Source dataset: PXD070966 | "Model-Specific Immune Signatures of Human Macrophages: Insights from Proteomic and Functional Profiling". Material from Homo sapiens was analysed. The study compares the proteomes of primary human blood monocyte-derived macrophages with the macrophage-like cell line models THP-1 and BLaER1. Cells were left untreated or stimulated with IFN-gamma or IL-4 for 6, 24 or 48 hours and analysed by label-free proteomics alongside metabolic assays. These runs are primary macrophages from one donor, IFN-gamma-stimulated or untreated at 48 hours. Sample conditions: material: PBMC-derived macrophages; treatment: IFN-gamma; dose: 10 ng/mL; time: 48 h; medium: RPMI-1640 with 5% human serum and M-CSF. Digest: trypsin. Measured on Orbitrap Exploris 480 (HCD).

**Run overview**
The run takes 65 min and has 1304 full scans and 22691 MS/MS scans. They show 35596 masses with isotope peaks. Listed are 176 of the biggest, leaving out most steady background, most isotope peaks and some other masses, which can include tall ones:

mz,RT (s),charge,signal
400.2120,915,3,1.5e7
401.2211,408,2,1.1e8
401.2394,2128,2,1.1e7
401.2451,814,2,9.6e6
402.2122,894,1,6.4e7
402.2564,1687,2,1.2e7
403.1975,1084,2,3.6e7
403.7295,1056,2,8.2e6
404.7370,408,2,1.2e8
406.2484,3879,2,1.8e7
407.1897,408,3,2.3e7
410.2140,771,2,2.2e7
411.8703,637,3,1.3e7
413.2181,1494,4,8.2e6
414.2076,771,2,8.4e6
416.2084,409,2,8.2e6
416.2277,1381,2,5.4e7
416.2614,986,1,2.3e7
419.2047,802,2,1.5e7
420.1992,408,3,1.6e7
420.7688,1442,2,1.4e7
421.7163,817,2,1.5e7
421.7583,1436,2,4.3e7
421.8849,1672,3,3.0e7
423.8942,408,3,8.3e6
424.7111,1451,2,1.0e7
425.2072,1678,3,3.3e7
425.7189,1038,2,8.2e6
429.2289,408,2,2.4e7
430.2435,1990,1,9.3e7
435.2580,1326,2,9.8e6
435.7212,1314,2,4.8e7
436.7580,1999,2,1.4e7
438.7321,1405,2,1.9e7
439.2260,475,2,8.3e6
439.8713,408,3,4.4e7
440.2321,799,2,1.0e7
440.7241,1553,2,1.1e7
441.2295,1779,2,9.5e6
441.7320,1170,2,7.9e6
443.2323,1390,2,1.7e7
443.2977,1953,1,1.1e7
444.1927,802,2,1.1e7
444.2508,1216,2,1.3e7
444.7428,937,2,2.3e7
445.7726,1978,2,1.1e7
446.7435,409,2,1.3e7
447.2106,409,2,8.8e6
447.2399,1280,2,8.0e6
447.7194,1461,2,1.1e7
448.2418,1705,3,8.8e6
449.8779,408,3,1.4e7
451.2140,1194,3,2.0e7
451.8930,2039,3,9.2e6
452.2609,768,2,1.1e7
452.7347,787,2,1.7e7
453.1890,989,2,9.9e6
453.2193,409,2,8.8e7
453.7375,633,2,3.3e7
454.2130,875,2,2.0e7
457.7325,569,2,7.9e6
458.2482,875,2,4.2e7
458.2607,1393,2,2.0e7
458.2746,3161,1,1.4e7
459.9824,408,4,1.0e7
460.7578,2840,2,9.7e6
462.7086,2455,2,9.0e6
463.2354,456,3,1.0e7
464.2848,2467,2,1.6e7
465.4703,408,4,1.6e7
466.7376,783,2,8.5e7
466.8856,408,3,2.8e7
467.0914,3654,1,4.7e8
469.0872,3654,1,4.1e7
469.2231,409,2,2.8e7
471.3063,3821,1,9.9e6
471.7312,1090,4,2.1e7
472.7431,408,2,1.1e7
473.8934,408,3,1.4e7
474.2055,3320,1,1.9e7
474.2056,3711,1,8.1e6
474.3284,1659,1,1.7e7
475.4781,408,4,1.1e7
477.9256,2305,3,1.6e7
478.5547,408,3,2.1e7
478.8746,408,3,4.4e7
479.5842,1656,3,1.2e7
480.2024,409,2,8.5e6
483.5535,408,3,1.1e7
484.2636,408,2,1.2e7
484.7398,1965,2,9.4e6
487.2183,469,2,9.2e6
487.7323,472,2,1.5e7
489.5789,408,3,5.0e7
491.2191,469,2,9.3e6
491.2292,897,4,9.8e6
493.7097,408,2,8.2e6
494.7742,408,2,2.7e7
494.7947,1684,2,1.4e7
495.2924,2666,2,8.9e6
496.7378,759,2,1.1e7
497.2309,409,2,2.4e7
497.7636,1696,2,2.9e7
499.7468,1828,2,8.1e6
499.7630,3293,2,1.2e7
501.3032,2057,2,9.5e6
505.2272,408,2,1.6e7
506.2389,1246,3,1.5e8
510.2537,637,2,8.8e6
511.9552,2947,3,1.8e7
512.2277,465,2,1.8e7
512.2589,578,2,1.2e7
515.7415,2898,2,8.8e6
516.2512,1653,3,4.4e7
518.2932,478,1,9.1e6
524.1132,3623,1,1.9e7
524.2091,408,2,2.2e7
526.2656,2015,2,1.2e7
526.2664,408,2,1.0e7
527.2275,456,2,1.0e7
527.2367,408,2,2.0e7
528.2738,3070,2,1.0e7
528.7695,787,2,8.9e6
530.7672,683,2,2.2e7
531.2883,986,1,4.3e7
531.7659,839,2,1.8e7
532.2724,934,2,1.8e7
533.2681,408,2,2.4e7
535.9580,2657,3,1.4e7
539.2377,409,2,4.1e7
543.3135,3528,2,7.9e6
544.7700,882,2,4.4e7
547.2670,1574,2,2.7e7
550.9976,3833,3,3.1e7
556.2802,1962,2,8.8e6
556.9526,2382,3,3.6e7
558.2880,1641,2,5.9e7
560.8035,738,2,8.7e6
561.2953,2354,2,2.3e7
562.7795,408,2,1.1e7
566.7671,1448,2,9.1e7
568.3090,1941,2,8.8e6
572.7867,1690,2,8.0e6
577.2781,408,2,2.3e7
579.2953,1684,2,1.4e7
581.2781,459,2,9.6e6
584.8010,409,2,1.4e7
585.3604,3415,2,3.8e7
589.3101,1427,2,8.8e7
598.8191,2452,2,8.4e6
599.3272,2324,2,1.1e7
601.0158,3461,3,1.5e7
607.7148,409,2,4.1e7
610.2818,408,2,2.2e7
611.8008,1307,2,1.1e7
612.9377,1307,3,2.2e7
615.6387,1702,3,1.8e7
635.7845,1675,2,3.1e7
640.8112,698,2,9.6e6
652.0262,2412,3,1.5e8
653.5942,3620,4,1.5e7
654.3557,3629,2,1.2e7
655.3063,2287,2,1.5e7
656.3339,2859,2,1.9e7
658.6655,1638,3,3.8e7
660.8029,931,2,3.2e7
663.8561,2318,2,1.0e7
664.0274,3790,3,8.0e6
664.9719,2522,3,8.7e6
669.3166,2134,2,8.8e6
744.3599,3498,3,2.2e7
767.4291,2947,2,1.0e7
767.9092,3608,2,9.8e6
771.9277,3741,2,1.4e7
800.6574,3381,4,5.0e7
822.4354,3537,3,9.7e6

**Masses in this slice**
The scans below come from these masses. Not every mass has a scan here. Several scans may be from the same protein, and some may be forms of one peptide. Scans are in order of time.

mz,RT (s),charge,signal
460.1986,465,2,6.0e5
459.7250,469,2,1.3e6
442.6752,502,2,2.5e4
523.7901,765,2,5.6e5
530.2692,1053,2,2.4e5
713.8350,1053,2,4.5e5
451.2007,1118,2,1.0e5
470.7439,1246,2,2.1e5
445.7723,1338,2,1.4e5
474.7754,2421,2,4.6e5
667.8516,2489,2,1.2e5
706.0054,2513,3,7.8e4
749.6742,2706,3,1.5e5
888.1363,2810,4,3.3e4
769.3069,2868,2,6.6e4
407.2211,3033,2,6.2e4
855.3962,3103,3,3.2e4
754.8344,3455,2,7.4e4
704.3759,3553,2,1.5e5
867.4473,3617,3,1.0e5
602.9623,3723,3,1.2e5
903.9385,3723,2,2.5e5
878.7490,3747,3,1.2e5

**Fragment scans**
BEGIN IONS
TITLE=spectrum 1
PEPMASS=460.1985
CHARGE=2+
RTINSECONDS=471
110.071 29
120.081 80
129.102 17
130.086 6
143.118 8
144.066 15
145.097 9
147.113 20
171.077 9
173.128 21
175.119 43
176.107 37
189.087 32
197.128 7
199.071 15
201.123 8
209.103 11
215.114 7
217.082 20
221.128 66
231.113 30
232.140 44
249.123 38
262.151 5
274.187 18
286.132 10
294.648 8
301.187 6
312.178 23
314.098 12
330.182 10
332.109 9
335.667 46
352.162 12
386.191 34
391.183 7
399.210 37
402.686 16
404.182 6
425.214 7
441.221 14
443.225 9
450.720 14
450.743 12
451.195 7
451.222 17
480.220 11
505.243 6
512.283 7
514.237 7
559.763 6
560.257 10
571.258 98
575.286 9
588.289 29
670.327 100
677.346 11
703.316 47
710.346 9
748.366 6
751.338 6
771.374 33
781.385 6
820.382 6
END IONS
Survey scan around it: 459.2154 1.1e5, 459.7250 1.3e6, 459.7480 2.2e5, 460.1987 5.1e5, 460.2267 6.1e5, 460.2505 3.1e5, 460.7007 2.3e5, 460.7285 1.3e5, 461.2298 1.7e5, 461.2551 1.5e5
Annotation:
m/z 110.071: imm(H)
m/z 120.081: imm(F)
m/z 175.119: y1
m/z 189.087: a2
m/z 199.071: b2-H2O
m/z 217.082: b2
m/z 286.132: y4-NH3++
m/z 294.648: y4++
m/z 312.178: y2
m/z 314.098: b3-H2O
m/z 332.109: b3
m/z 352.162: y5++
m/z 402.686: y6++
m/z 441.221: y3
m/z 451.195: precursor-H2O++
m/z 571.258: y4-NH3
m/z 588.289: y4
m/z 703.316: y5
Best candidate: DTDFEHR (prob. 0.99)
Protein: ATP-dependent 6-phosphofructokinase, liver type (PFKL, P17858)

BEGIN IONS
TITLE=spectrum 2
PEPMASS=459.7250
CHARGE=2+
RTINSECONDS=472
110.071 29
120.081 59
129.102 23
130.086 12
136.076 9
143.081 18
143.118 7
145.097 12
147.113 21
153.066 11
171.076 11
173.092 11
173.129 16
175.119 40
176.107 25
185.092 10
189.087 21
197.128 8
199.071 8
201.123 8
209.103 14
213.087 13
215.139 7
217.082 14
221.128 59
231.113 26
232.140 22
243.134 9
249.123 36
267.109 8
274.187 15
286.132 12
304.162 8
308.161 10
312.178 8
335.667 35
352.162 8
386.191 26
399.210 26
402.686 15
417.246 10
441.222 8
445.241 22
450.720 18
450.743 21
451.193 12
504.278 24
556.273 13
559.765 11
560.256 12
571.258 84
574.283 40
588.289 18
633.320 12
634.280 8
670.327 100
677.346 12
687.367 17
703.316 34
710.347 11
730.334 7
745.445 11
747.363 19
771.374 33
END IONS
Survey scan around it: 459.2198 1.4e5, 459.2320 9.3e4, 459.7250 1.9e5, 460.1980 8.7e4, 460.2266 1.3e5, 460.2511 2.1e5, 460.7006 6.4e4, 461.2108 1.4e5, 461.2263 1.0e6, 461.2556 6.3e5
Annotation:
m/z 110.071: imm(H)
m/z 120.081: imm(F)
m/z 129.102: y1-H2O
m/z 130.086: y1-NH3
m/z 147.113: y1
m/z 173.092: y4-NH3++
m/z 209.103: b2
m/z 450.720: precursor-H2O++
m/z 710.347: y7
Best candidate: HANFSSAGK (prob. 0.80)
Protein: Sodium leak channel NALCN (NALCN, Q8IZF0), if the peptide is right

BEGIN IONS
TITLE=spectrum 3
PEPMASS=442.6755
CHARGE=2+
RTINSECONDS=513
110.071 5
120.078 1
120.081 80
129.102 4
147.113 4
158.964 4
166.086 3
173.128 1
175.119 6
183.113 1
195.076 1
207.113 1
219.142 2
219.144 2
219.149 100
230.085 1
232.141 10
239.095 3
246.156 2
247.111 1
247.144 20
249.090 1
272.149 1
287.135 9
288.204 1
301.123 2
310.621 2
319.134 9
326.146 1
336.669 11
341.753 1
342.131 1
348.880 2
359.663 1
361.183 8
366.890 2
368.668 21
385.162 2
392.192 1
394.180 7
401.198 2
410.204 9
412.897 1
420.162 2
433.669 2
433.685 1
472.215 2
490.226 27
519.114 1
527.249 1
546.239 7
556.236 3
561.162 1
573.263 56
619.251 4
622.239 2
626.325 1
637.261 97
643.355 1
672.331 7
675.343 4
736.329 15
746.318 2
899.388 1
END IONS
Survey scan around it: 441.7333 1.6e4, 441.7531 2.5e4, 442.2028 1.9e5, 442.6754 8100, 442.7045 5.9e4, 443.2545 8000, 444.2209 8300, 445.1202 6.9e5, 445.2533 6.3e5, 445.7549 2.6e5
Annotation: none
Best candidate: not identified
Some peaks fit a peptide that may have been co-isolated: FVM(+15.99)EEGR [z=2] - y1 175.119, y2 232.141, b2 247.144, y3 361.183, b3 394.180, y4 490.226, y5 637.261, y6 736.329

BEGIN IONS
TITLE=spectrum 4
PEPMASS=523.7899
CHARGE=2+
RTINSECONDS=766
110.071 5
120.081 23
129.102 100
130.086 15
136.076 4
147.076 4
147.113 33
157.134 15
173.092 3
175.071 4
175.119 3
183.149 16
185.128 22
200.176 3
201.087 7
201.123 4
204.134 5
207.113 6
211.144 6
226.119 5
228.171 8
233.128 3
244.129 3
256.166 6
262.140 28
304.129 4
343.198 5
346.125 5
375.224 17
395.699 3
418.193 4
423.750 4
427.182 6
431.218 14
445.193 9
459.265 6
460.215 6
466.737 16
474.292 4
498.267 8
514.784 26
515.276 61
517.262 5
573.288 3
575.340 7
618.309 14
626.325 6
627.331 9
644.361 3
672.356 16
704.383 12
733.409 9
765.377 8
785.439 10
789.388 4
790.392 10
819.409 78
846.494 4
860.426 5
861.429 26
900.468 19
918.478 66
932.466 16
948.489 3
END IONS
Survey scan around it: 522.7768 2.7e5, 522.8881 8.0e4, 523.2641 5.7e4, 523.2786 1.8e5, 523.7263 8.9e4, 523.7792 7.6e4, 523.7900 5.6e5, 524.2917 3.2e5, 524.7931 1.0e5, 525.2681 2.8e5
Annotation:
m/z 129.102: y1-H2O
m/z 130.086: y1-NH3
m/z 147.113: y1
m/z 200.176: a2
m/z 201.123: internal TV
m/z 211.144: b2-NH3
m/z 228.171: b2
m/z 244.129: y2-H2O
m/z 262.140: y2
m/z 343.198: b3
m/z 346.125: internal DET
m/z 375.224: y3
m/z 445.193: internal VDET
m/z 474.292: y4
m/z 514.784: precursor-H2O++
m/z 515.276: precursor-NH3++
m/z 573.288: b5
m/z 575.340: y5
m/z 644.361: a6
m/z 672.356: b6
m/z 704.383: y6
m/z 785.439: b7
m/z 819.409: y7
m/z 900.468: b8
m/z 918.478: y8
Best candidate: KVDETVLDK (prob. 0.99)
Protein: Sulfotransferase 1C2 (SULT1C2, O00338)

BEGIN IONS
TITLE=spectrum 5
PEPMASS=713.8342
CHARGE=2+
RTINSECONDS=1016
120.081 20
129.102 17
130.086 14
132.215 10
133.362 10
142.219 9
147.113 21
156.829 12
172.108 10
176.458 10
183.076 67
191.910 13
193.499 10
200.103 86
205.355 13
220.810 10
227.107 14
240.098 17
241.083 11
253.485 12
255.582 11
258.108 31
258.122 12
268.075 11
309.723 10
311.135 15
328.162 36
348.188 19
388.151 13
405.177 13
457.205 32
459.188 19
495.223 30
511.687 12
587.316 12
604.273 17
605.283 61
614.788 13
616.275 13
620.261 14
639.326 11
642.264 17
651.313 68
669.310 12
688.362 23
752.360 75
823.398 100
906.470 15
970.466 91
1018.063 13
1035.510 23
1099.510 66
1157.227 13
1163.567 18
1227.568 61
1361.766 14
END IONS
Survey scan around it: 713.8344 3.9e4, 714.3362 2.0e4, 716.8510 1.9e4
Annotation:
m/z 120.081: imm(F)
m/z 129.102: y1-H2O
m/z 130.086: y1-NH3
m/z 147.113: y1
m/z 172.108: a2
m/z 183.076: b2-NH3
m/z 200.103: b2
m/z 240.098: internal QE-H2O
m/z 258.108: internal QE
m/z 311.135: b3-NH3
m/z 328.162: b3
m/z 348.188: y3
m/z 405.177: internal QEF
m/z 457.205: b4
m/z 495.223: y4
m/z 587.316: y6-CH4SO
m/z 604.273: b5
m/z 605.283: y11-H2O++
m/z 651.313: y6
m/z 669.310: y12-H2O++
m/z 688.362: y7-CH4SO
m/z 752.360: y7
m/z 823.398: y8
m/z 906.470: y9-CH4SO
m/z 970.466: y9
m/z 1035.510: y10-CH4SO
m/z 1099.510: y10
m/z 1163.567: y11-CH4SO
m/z 1227.568: y11
Best candidate: AQQEFATGVM(+15.99)SNK (prob. 0.99)
Protein: Secretory carrier-associated membrane protein 1 (SCAMP1, O15126)

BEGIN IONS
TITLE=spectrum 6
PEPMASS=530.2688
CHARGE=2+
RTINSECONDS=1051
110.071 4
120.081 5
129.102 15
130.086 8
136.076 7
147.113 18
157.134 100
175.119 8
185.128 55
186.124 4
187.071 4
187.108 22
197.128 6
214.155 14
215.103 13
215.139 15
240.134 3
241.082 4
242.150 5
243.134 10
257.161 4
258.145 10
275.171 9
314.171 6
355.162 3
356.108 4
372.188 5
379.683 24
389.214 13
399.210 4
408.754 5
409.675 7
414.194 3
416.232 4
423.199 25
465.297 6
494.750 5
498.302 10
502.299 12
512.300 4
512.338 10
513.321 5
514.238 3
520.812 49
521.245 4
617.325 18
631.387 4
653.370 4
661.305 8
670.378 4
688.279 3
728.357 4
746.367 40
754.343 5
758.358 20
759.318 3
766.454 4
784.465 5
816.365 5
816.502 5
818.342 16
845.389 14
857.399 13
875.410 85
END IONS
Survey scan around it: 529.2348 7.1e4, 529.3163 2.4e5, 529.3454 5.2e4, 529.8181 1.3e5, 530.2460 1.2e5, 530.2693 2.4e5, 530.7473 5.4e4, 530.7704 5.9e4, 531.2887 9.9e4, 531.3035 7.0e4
Annotation:
m/z 129.102: y1-H2O
m/z 130.086: y1-NH3
m/z 147.113: y1
m/z 157.134: a2
m/z 185.128: b2
m/z 215.139: internal LE-CO
m/z 243.134: internal LE
m/z 257.161: y2-H2O
m/z 258.145: y2-NH3
m/z 275.171: y2
m/z 314.171: b3
m/z 372.188: y3-NH3
m/z 389.214: y3
m/z 494.750: y8++
m/z 502.299: y4
m/z 617.325: y5
m/z 728.357: y6-H2O
m/z 746.367: y6
m/z 857.399: y7-H2O
m/z 875.410: y7
Best candidate: ALEEDLNQK (prob. 0.99)
Protein: Serine/threonine-protein kinase 10 (STK10, O94804)
Likely also present: DVSPFDHSR [z=2] - y1 175.119, b2 215.103, y3 399.210, y4 514.238, y5 661.305, y6 758.358, y7 845.389

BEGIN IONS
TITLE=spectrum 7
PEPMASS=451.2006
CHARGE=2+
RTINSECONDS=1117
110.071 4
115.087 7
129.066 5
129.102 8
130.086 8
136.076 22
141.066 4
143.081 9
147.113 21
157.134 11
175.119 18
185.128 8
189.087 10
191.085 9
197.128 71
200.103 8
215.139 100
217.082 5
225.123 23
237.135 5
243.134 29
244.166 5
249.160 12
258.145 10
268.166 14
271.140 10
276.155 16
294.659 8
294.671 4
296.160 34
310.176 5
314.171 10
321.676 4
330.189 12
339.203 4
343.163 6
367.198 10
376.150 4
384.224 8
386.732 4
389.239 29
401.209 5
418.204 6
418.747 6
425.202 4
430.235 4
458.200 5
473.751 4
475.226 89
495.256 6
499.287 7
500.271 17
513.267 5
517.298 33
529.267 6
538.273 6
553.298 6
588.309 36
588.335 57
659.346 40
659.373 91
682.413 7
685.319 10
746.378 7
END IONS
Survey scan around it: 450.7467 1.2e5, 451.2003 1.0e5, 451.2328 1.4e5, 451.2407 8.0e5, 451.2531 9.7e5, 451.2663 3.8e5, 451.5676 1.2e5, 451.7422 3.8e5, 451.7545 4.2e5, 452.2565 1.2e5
Annotation:
m/z 129.102: y1-H2O
m/z 130.086: y1-NH3
m/z 136.076: imm(Y)
m/z 147.113: y1
m/z 189.087: a2
m/z 217.082: b2
m/z 310.176: y2
m/z 343.163: y5++
m/z 425.202: y3
m/z 685.319: y5
Best candidate: DTPYDYK (prob. 0.90)
Protein: Serine/threonine-protein kinase 10 (STK10, O94804)

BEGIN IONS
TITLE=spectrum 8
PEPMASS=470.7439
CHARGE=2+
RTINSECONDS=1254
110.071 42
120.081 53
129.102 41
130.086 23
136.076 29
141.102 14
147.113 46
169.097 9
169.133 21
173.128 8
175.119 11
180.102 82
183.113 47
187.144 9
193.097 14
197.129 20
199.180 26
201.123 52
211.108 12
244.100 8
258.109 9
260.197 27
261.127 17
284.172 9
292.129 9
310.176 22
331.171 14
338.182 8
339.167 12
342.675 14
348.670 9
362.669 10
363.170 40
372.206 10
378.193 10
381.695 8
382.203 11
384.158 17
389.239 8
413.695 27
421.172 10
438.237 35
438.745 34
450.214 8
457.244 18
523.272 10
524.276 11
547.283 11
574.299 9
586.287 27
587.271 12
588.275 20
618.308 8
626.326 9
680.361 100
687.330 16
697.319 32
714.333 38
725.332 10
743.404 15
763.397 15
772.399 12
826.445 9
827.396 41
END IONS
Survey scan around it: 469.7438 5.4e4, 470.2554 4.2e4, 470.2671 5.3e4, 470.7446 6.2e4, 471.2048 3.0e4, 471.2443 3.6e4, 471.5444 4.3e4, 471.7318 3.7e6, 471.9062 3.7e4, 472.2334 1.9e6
Annotation:
m/z 129.102: y1-H2O
m/z 130.086: y1-NH3
m/z 136.076: imm(Y)
m/z 147.113: y1
m/z 197.129: b2-CH4SO
m/z 260.197: y2
m/z 261.127: b2
m/z 389.239: y3
m/z 421.172: internal YQE
m/z 438.745: precursor-CH4SO++
m/z 680.361: y5
m/z 763.397: y6-CH4SO
m/z 827.396: y6
Best candidate: LM(+15.99)YQELK (prob. 0.99)
Protein: 5'-3' exonuclease PLD3 (PLD3, Q8IV08)

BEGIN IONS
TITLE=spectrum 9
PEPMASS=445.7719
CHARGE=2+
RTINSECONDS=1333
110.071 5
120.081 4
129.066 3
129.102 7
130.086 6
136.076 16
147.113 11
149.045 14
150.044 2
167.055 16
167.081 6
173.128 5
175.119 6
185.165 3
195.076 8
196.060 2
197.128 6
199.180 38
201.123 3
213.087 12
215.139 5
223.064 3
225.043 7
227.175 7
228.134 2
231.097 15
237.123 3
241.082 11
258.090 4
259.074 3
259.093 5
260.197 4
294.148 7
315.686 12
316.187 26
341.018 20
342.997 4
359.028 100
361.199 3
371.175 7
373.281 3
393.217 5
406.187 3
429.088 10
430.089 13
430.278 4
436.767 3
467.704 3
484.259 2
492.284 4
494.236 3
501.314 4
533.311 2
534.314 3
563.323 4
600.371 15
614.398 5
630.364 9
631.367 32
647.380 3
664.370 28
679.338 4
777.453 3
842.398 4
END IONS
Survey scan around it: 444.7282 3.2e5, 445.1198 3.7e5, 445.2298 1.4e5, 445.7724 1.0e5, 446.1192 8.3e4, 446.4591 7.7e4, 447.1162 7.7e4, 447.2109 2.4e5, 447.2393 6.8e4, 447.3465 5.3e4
Annotation:
m/z 129.102: y1-H2O
m/z 130.086: y1-NH3
m/z 147.113: y1
m/z 199.180: a2
m/z 227.175: b2
m/z 294.148: y2
m/z 393.217: y3
m/z 436.767: precursor-H2O++
m/z 492.284: y4
m/z 563.323: y5
m/z 600.371: y6-CH4SO
m/z 664.370: y6
m/z 777.453: y7
Best candidate: LITAVVM(+15.99)K (prob. 0.99)
Protein: Protein transport protein Sec31A (SEC31A, O94979)

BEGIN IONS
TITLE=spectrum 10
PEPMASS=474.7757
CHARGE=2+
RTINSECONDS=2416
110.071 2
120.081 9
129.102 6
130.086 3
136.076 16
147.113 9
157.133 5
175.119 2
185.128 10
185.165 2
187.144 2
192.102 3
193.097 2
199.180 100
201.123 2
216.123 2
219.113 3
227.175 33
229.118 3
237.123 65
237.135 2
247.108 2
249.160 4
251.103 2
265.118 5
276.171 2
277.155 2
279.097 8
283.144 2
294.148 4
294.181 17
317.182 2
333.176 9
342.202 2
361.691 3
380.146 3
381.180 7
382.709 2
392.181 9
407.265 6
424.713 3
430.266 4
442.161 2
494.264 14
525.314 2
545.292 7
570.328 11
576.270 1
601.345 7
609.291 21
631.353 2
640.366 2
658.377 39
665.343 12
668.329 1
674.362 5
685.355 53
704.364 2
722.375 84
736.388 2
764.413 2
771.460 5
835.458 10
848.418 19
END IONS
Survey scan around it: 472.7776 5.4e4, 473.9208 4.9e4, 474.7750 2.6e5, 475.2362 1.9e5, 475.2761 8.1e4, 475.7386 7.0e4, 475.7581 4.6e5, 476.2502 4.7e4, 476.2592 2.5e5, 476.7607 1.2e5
Annotation:
m/z 129.102: y1-H2O
m/z 130.086: y1-NH3
m/z 147.113: y1
m/z 199.180: a2
m/z 201.123: internal LS
m/z 227.175: b2
m/z 229.118: internal LD
m/z 294.148: y2
m/z 317.182: y3-CH4SO
m/z 342.202: internal ILD
m/z 361.691: y6++
m/z 381.180: y3
m/z 430.266: y4-CH4SO
m/z 494.264: y4
m/z 545.292: y5-CH4SO
m/z 609.291: y5
m/z 658.377: y6-CH4SO
m/z 704.364: y6-H2O
m/z 722.375: y6
m/z 771.460: y7-CH4SO
m/z 835.458: y7
Best candidate: LILDLSM(+15.99)K (prob. 0.99)
Protein: Spermine synthase (SMS, P52788)
Likely also present: TYDYLFK [z=2] - b2 265.118, y2 294.181, b3 380.146, y3 407.265, y4 570.328, y5 685.355, y6 848.418

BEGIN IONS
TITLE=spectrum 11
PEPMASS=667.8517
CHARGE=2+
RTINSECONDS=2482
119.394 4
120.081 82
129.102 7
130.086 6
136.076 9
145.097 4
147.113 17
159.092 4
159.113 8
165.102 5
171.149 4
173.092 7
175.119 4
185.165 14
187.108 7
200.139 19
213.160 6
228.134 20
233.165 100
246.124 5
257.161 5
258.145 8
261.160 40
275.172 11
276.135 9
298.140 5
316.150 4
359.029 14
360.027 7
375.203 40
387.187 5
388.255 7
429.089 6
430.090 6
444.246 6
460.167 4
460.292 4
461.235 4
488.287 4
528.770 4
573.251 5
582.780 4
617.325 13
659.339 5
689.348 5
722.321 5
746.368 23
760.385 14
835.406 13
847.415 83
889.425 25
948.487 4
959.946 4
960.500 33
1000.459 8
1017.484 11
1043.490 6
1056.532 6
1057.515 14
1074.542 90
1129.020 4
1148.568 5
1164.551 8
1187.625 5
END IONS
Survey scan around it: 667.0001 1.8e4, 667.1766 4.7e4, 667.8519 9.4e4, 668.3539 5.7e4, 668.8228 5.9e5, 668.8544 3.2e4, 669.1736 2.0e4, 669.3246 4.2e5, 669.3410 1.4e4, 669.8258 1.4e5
Annotation:
m/z 120.081: imm(F)
m/z 129.102: y1-H2O
m/z 130.086: y1-NH3
m/z 147.113: y1
m/z 200.139: internal LN-CO
m/z 228.134: internal LN
m/z 233.165: a2
m/z 257.161: y2-H2O
m/z 258.145: y2-NH3
m/z 261.160: b2
m/z 275.172: y2
m/z 375.203: b3
m/z 388.255: y3
m/z 460.167: internal TEND
m/z 460.292: a4
m/z 488.287: b4
m/z 528.770: y9-H2O++
m/z 617.325: y5
m/z 659.339: precursor-NH3++
m/z 746.368: y6
m/z 847.415: y7
m/z 960.500: y8
m/z 1056.532: y9-H2O
m/z 1057.515: y9-NH3
m/z 1074.542: y9
m/z 1187.625: y10
Best candidate: FLNLTENDIQK (prob. 0.99)
Protein: Lymphocyte cytosolic protein 2 (LCP2, Q13094)
Likely also present: TAFQEALDAAGDK [z=2] - b2 173.092, y5 461.235, y7 689.348, y8 760.385, y9 889.425, y10 1017.484, y11 1164.551

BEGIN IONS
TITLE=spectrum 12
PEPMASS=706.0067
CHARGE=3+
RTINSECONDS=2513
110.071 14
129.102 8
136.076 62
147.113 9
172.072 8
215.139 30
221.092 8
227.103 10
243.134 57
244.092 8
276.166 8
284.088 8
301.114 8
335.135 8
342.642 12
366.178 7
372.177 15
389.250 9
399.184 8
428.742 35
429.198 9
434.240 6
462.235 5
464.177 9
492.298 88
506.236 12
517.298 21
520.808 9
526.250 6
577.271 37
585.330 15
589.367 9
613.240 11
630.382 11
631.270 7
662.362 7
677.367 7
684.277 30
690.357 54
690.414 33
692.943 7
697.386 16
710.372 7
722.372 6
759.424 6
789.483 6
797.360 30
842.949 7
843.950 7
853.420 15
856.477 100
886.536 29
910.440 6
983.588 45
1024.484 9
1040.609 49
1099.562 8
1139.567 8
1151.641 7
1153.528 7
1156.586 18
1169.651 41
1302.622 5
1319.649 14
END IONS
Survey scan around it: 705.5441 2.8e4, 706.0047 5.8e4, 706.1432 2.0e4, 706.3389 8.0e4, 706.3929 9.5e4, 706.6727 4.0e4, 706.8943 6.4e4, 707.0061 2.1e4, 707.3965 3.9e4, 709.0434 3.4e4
Annotation:
m/z 110.071: imm(H)
m/z 129.102: y1-H2O
m/z 136.076: imm(Y)
m/z 147.113: y1
m/z 301.114: internal GNE
m/z 335.135: internal YGN
m/z 342.642: b6++
m/z 399.184: b7++
m/z 428.742: y8++
m/z 429.198: internal EIGE
m/z 464.177: internal YGNE
m/z 517.298: y5
m/z 526.250: internal PEIGE
m/z 613.240: b5
m/z 630.382: y6
m/z 684.277: b6
m/z 759.424: y7
m/z 797.360: b7
m/z 856.477: y8
m/z 1099.562: y10
m/z 1139.567: y11-NH3
m/z 1156.586: y11
m/z 1302.622: y12-NH3
m/z 1319.649: y12
Best candidate: H(+15.99)IDC(+57.02)AAIYGNEPEIGEALK (prob. 0.60)
Protein: Aldo-keto reductase family 1 member A1 (AKR1A1, P14550), if the peptide is right

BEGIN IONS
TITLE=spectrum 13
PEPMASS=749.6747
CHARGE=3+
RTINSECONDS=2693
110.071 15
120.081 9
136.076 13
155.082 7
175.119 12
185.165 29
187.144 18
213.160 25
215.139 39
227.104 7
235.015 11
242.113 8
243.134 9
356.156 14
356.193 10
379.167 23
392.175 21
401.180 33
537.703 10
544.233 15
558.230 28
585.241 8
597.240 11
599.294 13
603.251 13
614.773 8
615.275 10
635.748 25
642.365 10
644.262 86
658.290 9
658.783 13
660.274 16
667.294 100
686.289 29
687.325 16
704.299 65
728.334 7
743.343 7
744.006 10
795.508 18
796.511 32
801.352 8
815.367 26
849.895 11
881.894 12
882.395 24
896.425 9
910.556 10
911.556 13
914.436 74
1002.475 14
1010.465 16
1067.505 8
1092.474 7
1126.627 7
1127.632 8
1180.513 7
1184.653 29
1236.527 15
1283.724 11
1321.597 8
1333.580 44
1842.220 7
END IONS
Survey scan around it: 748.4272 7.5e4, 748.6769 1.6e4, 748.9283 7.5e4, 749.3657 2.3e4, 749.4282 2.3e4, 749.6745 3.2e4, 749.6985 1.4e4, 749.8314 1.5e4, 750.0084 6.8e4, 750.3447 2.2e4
Annotation:
m/z 110.071: imm(H)
m/z 136.076: imm(Y)
m/z 155.082: internal PG
m/z 242.113: internal PGS
m/z 356.156: internal PGSN
m/z 356.193: y3
m/z 392.175: b8-H2O++
m/z 401.180: b8++
m/z 585.241: b6-H2O
m/z 599.294: y5
m/z 603.251: b6
m/z 658.290: y12-H2O++
m/z 658.783: y12-NH3++
m/z 667.294: y12++
m/z 686.289: b7-H2O
m/z 704.299: b7
m/z 728.334: y6
m/z 744.006: precursor-NH3+++
m/z 801.352: b8
m/z 815.367: y7
m/z 896.425: b9-H2O
m/z 914.436: b9
m/z 1092.474: y9
m/z 1236.527: y11
m/z 1333.580: y12
Best candidate: AGHSSYTPLPGSNYSEGWHIS (prob. 0.99)
Protein: HLA class II histocompatibility antigen, DM beta chain (HLA-DMB, P28068)

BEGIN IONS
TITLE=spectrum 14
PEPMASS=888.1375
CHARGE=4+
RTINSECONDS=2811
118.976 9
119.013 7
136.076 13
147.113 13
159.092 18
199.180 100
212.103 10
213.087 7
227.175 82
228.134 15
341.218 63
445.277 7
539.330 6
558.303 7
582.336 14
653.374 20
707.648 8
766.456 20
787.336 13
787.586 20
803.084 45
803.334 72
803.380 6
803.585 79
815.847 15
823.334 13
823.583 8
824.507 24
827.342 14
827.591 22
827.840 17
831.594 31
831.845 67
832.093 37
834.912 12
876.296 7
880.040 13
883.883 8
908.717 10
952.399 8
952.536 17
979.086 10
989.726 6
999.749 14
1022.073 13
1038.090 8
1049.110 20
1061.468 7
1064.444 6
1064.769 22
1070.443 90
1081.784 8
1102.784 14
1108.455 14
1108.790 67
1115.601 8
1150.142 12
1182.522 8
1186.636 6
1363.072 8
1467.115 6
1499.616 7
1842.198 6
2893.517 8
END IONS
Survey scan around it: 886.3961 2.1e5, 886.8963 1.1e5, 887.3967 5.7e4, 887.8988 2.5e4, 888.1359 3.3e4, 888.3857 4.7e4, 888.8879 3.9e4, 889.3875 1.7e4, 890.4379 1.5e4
Annotation:
m/z 136.076: imm(Y)
m/z 147.113: y1
m/z 159.092: imm(W)
m/z 199.180: a2
m/z 227.175: b2
m/z 341.218: b3
m/z 445.277: y4
m/z 558.303: y9++
m/z 582.336: y5
m/z 653.374: y6
m/z 766.456: y7
m/z 803.084: y30++++
m/z 803.334: y30++++ M+1
m/z 803.585: y30++++ M+2
m/z 831.594: y31++++
m/z 831.845: y31++++ M+1
m/z 832.093: y31++++ M+2
m/z 883.883: precursor-NH3++++
m/z 908.717: y25+++
m/z 952.536: y8
m/z 999.749: y28+++
m/z 1038.090: y29+++
m/z 1070.443: y30+++
m/z 1108.455: y31+++
m/z 1115.601: y9
m/z 1186.636: y10
Best candidate: LINPDGSESGC(+57.02)GGWGHM(+15.99)M(+15.99)GDEGSAYWIAHQAVK (prob. 0.90)
Protein: N-acetyl-D-glucosamine kinase (NAGK, Q9UJ70)

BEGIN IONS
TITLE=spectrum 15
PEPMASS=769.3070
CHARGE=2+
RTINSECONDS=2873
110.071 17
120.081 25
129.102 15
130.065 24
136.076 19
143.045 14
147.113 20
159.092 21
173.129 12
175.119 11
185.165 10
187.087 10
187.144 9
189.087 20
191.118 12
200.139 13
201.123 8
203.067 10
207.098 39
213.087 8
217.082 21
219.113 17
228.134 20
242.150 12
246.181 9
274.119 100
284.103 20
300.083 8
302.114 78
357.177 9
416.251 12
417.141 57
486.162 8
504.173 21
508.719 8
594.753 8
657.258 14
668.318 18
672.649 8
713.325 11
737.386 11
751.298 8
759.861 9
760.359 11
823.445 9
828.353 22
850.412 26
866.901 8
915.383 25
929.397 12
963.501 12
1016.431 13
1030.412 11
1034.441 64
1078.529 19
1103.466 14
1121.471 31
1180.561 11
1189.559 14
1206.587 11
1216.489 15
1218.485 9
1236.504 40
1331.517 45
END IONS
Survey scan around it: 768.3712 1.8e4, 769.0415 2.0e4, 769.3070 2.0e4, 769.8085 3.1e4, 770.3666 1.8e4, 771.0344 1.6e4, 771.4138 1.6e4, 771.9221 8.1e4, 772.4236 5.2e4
Annotation:
m/z 110.071: imm(H)
m/z 136.076: imm(Y)
m/z 159.092: imm(W)
m/z 189.087: y2-H2O
m/z 203.067: internal DS
m/z 207.098: y2
m/z 217.082: internal DT
m/z 274.119: a2
m/z 284.103: b2-H2O
m/z 302.114: b2
m/z 417.141: b3
m/z 486.162: b4-H2O
m/z 504.173: b4
m/z 508.719: y9-H2O++
m/z 657.258: b11-H2O++
m/z 713.325: internal PYSHDL
m/z 1016.431: y9-H2O
m/z 1034.441: y9
m/z 1103.466: y10-H2O
m/z 1121.471: y10
m/z 1216.489: b10
m/z 1218.485: y11-H2O
m/z 1236.504: y11
m/z 1331.517: b11
Best candidate: DWDSPYSHDLDTS (prob. 0.85)
Protein: 5'-3' exonuclease PLD3 (PLD3, Q8IV08)

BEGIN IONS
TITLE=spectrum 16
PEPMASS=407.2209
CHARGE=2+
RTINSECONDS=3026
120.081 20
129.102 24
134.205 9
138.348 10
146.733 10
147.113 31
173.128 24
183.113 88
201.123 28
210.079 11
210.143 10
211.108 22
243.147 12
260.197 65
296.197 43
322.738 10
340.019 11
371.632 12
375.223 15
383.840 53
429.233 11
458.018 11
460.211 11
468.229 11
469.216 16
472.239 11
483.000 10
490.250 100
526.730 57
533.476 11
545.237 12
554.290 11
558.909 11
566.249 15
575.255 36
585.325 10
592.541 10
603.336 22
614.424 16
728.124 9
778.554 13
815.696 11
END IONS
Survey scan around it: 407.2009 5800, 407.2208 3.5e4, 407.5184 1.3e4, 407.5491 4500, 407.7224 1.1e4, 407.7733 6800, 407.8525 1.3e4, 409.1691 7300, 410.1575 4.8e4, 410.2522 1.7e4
Annotation:
m/z 129.102: y1-H2O
m/z 147.113: y1
m/z 183.113: a2
m/z 211.108: b2
m/z 296.197: a3
m/z 375.223: y3
m/z 472.239: y4-H2O
m/z 490.250: y4
m/z 585.325: y5-H2O
m/z 603.336: y5
Best candidate: (+42.01)-APLDLDK (prob. 0.95)
Protein: Serine/threonine-protein phosphatase 6 catalytic subunit (PPP6C, O00743)

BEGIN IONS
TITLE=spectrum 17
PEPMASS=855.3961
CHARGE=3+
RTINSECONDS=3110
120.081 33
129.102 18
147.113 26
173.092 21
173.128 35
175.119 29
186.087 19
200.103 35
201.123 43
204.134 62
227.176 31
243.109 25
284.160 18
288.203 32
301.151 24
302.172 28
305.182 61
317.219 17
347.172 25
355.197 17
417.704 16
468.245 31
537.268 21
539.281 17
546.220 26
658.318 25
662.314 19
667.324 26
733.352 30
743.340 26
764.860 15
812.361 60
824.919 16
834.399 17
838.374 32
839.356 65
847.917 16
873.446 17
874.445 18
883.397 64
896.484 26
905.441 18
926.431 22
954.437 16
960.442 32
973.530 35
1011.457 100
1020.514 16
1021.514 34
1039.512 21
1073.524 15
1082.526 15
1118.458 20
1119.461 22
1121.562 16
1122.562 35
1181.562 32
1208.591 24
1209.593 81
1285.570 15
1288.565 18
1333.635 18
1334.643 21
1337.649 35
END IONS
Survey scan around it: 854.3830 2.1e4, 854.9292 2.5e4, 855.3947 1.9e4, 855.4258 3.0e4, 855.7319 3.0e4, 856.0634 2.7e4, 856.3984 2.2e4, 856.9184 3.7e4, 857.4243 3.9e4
Annotation:
m/z 120.081: imm(F)
m/z 129.102: y1-H2O
m/z 147.113: y1
m/z 200.103: b2
m/z 204.134: y2
m/z 243.109: internal GQG
m/z 305.182: y3
m/z 347.172: b3
m/z 468.245: y4
m/z 539.281: y5
m/z 546.220: b5-NH3
m/z 662.314: b6
m/z 733.352: b7
m/z 834.399: b8
m/z 960.442: b10-H2O
m/z 1073.524: b11-H2O
m/z 1118.458: y11
m/z 1119.461: y11 M+1
m/z 1288.565: y13
m/z 1333.635: b14
m/z 1334.643: b14 M+1
Best candidate: QAFTDVATGSLGQGLGAAC(+57.02)GM(+31.99)AYTGK (prob. 0.85)
Protein: Transketolase (TKT, P29401)

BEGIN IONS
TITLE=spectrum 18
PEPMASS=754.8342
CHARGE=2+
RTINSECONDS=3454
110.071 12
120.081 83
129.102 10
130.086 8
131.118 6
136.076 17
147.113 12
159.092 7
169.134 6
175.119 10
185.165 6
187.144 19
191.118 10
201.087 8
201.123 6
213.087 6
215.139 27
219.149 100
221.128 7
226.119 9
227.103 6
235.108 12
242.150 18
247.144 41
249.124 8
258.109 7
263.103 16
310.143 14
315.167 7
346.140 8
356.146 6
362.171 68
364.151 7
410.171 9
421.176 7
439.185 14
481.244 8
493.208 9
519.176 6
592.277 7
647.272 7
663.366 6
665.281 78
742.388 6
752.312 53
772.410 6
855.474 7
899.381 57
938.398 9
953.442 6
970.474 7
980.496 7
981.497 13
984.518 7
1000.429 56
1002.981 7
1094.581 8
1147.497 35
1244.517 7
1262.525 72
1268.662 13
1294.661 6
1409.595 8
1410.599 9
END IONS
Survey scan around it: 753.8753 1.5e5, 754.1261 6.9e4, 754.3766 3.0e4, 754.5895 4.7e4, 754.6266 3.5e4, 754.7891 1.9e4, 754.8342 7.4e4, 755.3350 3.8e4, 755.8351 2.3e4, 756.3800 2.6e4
Annotation:
m/z 120.081: imm(F)
m/z 129.102: y1-H2O
m/z 130.086: y1-NH3
m/z 147.113: y1
m/z 219.149: a2
m/z 221.128: internal FT-CO
m/z 227.103: internal PE
m/z 235.108: internal FS
m/z 247.144: b2
m/z 249.124: internal FT
m/z 263.103: internal FD
m/z 310.143: y2
m/z 346.140: internal DFT-H2O
m/z 356.146: internal PEE
m/z 362.171: b3
m/z 364.151: internal DFT
m/z 410.171: internal FDF
m/z 421.176: y3-H2O
m/z 439.185: y3
m/z 519.176: internal PEEM(+31.99)
m/z 592.277: b5-H2O
m/z 647.272: y5-H2O
m/z 665.281: y5
m/z 752.312: y6
m/z 899.381: y7
m/z 1000.429: y8
m/z 1147.497: y9
m/z 1244.517: y10-H2O
m/z 1262.525: y10
m/z 1409.595: y11
m/z 1410.599: y11 M+1
Best candidate: VFDFTFSPEEM(+31.99)K (prob. 0.90)
Protein: Aldo-keto reductase family 1 member A1 (AKR1A1, P14550)

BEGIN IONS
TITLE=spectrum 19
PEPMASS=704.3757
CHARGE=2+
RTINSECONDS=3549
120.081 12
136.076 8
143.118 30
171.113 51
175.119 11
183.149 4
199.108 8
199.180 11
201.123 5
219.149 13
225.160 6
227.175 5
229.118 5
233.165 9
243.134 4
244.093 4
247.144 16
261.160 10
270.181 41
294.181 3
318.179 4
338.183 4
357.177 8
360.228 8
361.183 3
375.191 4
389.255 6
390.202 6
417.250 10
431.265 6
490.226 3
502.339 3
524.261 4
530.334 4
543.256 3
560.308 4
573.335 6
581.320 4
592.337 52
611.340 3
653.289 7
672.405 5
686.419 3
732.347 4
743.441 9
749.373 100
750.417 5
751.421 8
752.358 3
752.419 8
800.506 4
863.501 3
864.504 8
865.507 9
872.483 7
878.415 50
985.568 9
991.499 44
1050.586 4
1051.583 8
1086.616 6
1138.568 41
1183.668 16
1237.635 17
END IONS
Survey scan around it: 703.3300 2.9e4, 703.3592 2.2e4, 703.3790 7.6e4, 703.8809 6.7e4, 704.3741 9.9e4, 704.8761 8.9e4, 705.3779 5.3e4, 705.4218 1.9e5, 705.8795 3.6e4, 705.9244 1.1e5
Annotation:
m/z 120.081: imm(F)
m/z 136.076: imm(Y)
m/z 143.118: a2
m/z 171.113: b2
m/z 175.119: y1
m/z 219.149: internal VF-CO
m/z 233.165: internal FL-CO
m/z 243.134: internal LE
m/z 247.144: internal VF
m/z 261.160: internal FL
m/z 270.181: b3
m/z 338.183: y2
m/z 360.228: internal VFL
m/z 375.191: y5++
m/z 389.255: a4
m/z 390.202: internal FLE
m/z 417.250: b4
m/z 502.339: a5
m/z 524.261: y3
m/z 530.334: b5
m/z 732.347: y5-NH3
m/z 749.373: y5
m/z 878.415: y6
m/z 991.499: y7
m/z 1138.568: y8
m/z 1237.635: y9
Best candidate: AVVFLEPQWYR (prob. 0.99)
Protein: Low affinity immunoglobulin gamma Fc region receptor III-A (FCGR3A, P08637)

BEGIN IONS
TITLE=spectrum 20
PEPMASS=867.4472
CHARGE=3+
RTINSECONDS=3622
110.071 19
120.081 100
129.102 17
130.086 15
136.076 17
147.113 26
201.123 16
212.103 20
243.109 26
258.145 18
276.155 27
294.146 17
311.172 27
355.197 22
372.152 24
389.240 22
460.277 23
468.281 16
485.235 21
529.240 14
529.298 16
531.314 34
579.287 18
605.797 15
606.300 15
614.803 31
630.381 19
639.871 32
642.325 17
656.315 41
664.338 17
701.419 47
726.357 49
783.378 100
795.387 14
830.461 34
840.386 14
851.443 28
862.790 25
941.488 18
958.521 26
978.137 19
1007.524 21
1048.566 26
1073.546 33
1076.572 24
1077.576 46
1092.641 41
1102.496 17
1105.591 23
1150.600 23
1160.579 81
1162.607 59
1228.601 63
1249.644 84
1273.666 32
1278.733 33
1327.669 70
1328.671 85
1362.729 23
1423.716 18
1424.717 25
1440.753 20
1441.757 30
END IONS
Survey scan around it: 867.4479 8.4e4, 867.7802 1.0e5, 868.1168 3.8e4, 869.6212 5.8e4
Annotation:
m/z 110.071: imm(H)
m/z 120.081: imm(F)
m/z 129.102: y1-H2O
m/z 130.086: y1-NH3
m/z 147.113: y1
m/z 201.123: internal IS
m/z 258.145: y2-H2O
m/z 276.155: y2
m/z 389.240: y3
m/z 460.277: y4
m/z 531.314: y5
m/z 605.797: b10-H2O++
m/z 606.300: b10-H2O++ M+1
m/z 614.803: b10++
m/z 630.381: y6
m/z 664.338: b11++
m/z 701.419: y7
m/z 830.461: y8
m/z 941.488: y9-NH3
m/z 958.521: y9
m/z 1073.546: y10
m/z 1160.579: y11
m/z 1228.601: b10
m/z 1273.666: y12
m/z 1327.669: b11
m/z 1328.671: b11 M+1
m/z 1423.716: b12-NH3
m/z 1424.717: b12-NH3 M+1
m/z 1440.753: b12
m/z 1441.757: b12 M+1
Best candidate: LFQEHPIFSEVISDQEAVAAIEK (prob. 0.99)
Protein: L-serine dehydratase/L-threonine deaminase (SDS, P20132)

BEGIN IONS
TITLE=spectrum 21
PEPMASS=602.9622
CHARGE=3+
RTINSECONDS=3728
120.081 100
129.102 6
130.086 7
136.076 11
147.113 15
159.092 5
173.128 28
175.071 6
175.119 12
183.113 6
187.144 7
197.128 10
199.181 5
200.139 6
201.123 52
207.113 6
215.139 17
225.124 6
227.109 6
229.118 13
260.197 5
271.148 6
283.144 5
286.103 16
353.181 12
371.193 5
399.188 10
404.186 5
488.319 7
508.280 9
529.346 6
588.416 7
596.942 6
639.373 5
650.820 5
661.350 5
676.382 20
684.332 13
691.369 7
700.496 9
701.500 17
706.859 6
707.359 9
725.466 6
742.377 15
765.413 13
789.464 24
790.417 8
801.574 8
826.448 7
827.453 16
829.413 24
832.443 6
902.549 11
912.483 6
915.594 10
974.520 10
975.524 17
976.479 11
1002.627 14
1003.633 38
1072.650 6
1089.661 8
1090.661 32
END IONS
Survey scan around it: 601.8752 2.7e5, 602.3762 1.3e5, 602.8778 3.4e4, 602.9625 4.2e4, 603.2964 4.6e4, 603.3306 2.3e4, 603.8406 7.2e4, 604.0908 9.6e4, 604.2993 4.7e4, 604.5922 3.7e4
Annotation:
m/z 120.081: imm(F)
m/z 129.102: y1-H2O
m/z 130.086: y1-NH3
m/z 147.113: y1
m/z 215.139: a2
m/z 225.124: b2-H2O
m/z 353.181: b3-H2O
m/z 371.193: b3
m/z 508.280: y4
m/z 684.332: b6
m/z 742.377: y6
m/z 765.413: y7-CH4SO
m/z 829.413: y7
m/z 912.483: y8-CH4SO
m/z 976.479: y8
Best candidate: EIQAQNFFSSFTLM(+15.99)K (prob. 0.98)
Protein: N-acetyl-D-glucosamine kinase (NAGK, Q9UJ70)

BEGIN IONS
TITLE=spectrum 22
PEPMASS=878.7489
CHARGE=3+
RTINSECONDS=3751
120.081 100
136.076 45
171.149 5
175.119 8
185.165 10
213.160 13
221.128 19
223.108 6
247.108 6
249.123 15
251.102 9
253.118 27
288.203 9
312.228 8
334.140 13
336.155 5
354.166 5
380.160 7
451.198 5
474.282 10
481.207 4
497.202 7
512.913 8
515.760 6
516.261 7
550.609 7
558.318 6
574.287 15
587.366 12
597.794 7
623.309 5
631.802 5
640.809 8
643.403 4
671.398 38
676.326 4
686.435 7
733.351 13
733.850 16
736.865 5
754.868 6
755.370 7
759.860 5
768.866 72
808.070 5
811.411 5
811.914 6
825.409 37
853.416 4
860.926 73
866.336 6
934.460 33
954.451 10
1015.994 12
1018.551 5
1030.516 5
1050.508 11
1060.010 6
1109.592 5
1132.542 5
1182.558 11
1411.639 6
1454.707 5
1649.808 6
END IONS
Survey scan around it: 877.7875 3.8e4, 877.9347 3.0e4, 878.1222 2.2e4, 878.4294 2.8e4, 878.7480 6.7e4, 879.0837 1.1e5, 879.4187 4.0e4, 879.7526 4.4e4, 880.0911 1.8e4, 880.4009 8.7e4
Annotation:
m/z 120.081: imm(F)
m/z 136.076: imm(Y)
m/z 221.128: internal TF-CO
m/z 223.108: internal YS-CO
m/z 249.123: internal TF
m/z 251.102: internal YS
m/z 253.118: y2
m/z 336.155: y3-H2O
m/z 354.166: y3
m/z 515.760: b9++
m/z 516.261: b9++ M+1
m/z 558.318: b5
m/z 631.802: b11-H2O++
m/z 640.809: b11++
m/z 643.403: a6
m/z 671.398: b6
m/z 676.326: b12++
m/z 733.351: b13++
m/z 733.850: b13++ M+1
m/z 759.860: b14-H2O++
m/z 768.866: b14++
m/z 825.409: b15++
m/z 860.926: b16++
m/z 934.460: b17++
m/z 1015.994: b18++
m/z 1030.516: b9
m/z 1050.508: b19-H2O++
m/z 1182.558: b21-H2O++
m/z 1649.808: b15
Best candidate: HIGHLLPM(+15.99)DYSANAIAFYSYTFS (prob. 0.99)
Protein: N-acetyl-D-glucosamine kinase (NAGK, Q9UJ70)
Likely also present: STHALSEVEVESDSFM(+15.99)NAVLWLR [z=3] - y1 175.119, y2 288.203, y3 474.282, y4 587.366, y5 686.435, b9 954.451, y8 1018.551, y12 1454.707

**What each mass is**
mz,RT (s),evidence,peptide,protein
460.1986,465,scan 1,DTDFEHR,PFKL
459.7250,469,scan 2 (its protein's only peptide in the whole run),HANFSSAGK (uncertain),"NALCN, if the peptide is right (rests on one peptide)"
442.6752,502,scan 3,unknown,-
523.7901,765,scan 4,KVDETVLDK,SULT1C2
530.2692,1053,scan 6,ALEEDLNQK,STK10
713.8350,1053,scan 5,AQQEFATGVM(+15.99)SNK,SCAMP1
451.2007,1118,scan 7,DTPYDYK,STK10
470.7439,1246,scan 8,LM(+15.99)YQELK,PLD3
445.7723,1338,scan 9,LITAVVM(+15.99)K,SEC31A
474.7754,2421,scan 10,LILDLSM(+15.99)K,SMS
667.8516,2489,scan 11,FLNLTENDIQK,LCP2
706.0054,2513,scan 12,H(+15.99)IDC(+57.02)AAIYGNEPEIGEALK (uncertain),"AKR1A1, if the peptide is right"
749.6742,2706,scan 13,AGHSSYTPLPGSNYSEGWHIS,HLA-DMB
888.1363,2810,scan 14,LINPDGSESGC(+57.02)GGWGHM(+15.99)M(+15.99)GDEGSAYWIAHQAVK,NAGK
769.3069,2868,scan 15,DWDSPYSHDLDTS,PLD3
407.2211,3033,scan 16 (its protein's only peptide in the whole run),(+42.01)-APLDLDK,PPP6C (rests on one peptide)
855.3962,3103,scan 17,QAFTDVATGSLGQGLGAAC(+57.02)GM(+31.99)AYTGK,TKT
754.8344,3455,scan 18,VFDFTFSPEEM(+31.99)K,AKR1A1
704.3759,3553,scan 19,AVVFLEPQWYR,FCGR3A
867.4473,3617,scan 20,LFQEHPIFSEVISDQEAVAAIEK,SDS
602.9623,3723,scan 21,EIQAQNFFSSFTLM(+15.99)K,NAGK
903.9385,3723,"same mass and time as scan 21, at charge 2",EIQAQNFFSSFTLM(+15.99)K,NAGK
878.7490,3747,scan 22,HIGHLLPM(+15.99)DYSANAIAFYSYTFS,NAGK

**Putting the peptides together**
- Scans 6 and 7: 2 peptides of Serine/threonine-protein kinase 10 (STK10, O94804). These scans cover residues 211-217 and 923-931 of its 968 residues.
- Scans 8 and 15: 2 peptides of 5'-3' exonuclease PLD3 (PLD3, Q8IV08). These scans cover residues 5-11 and 467-479 of its 490 residues.
- Scans 14, 21 and 22: 3 peptides of N-acetyl-D-glucosamine kinase (NAGK, Q9UJ70). These scans cover residues 133-165, 292-306 and 322-344 of its 344 residues.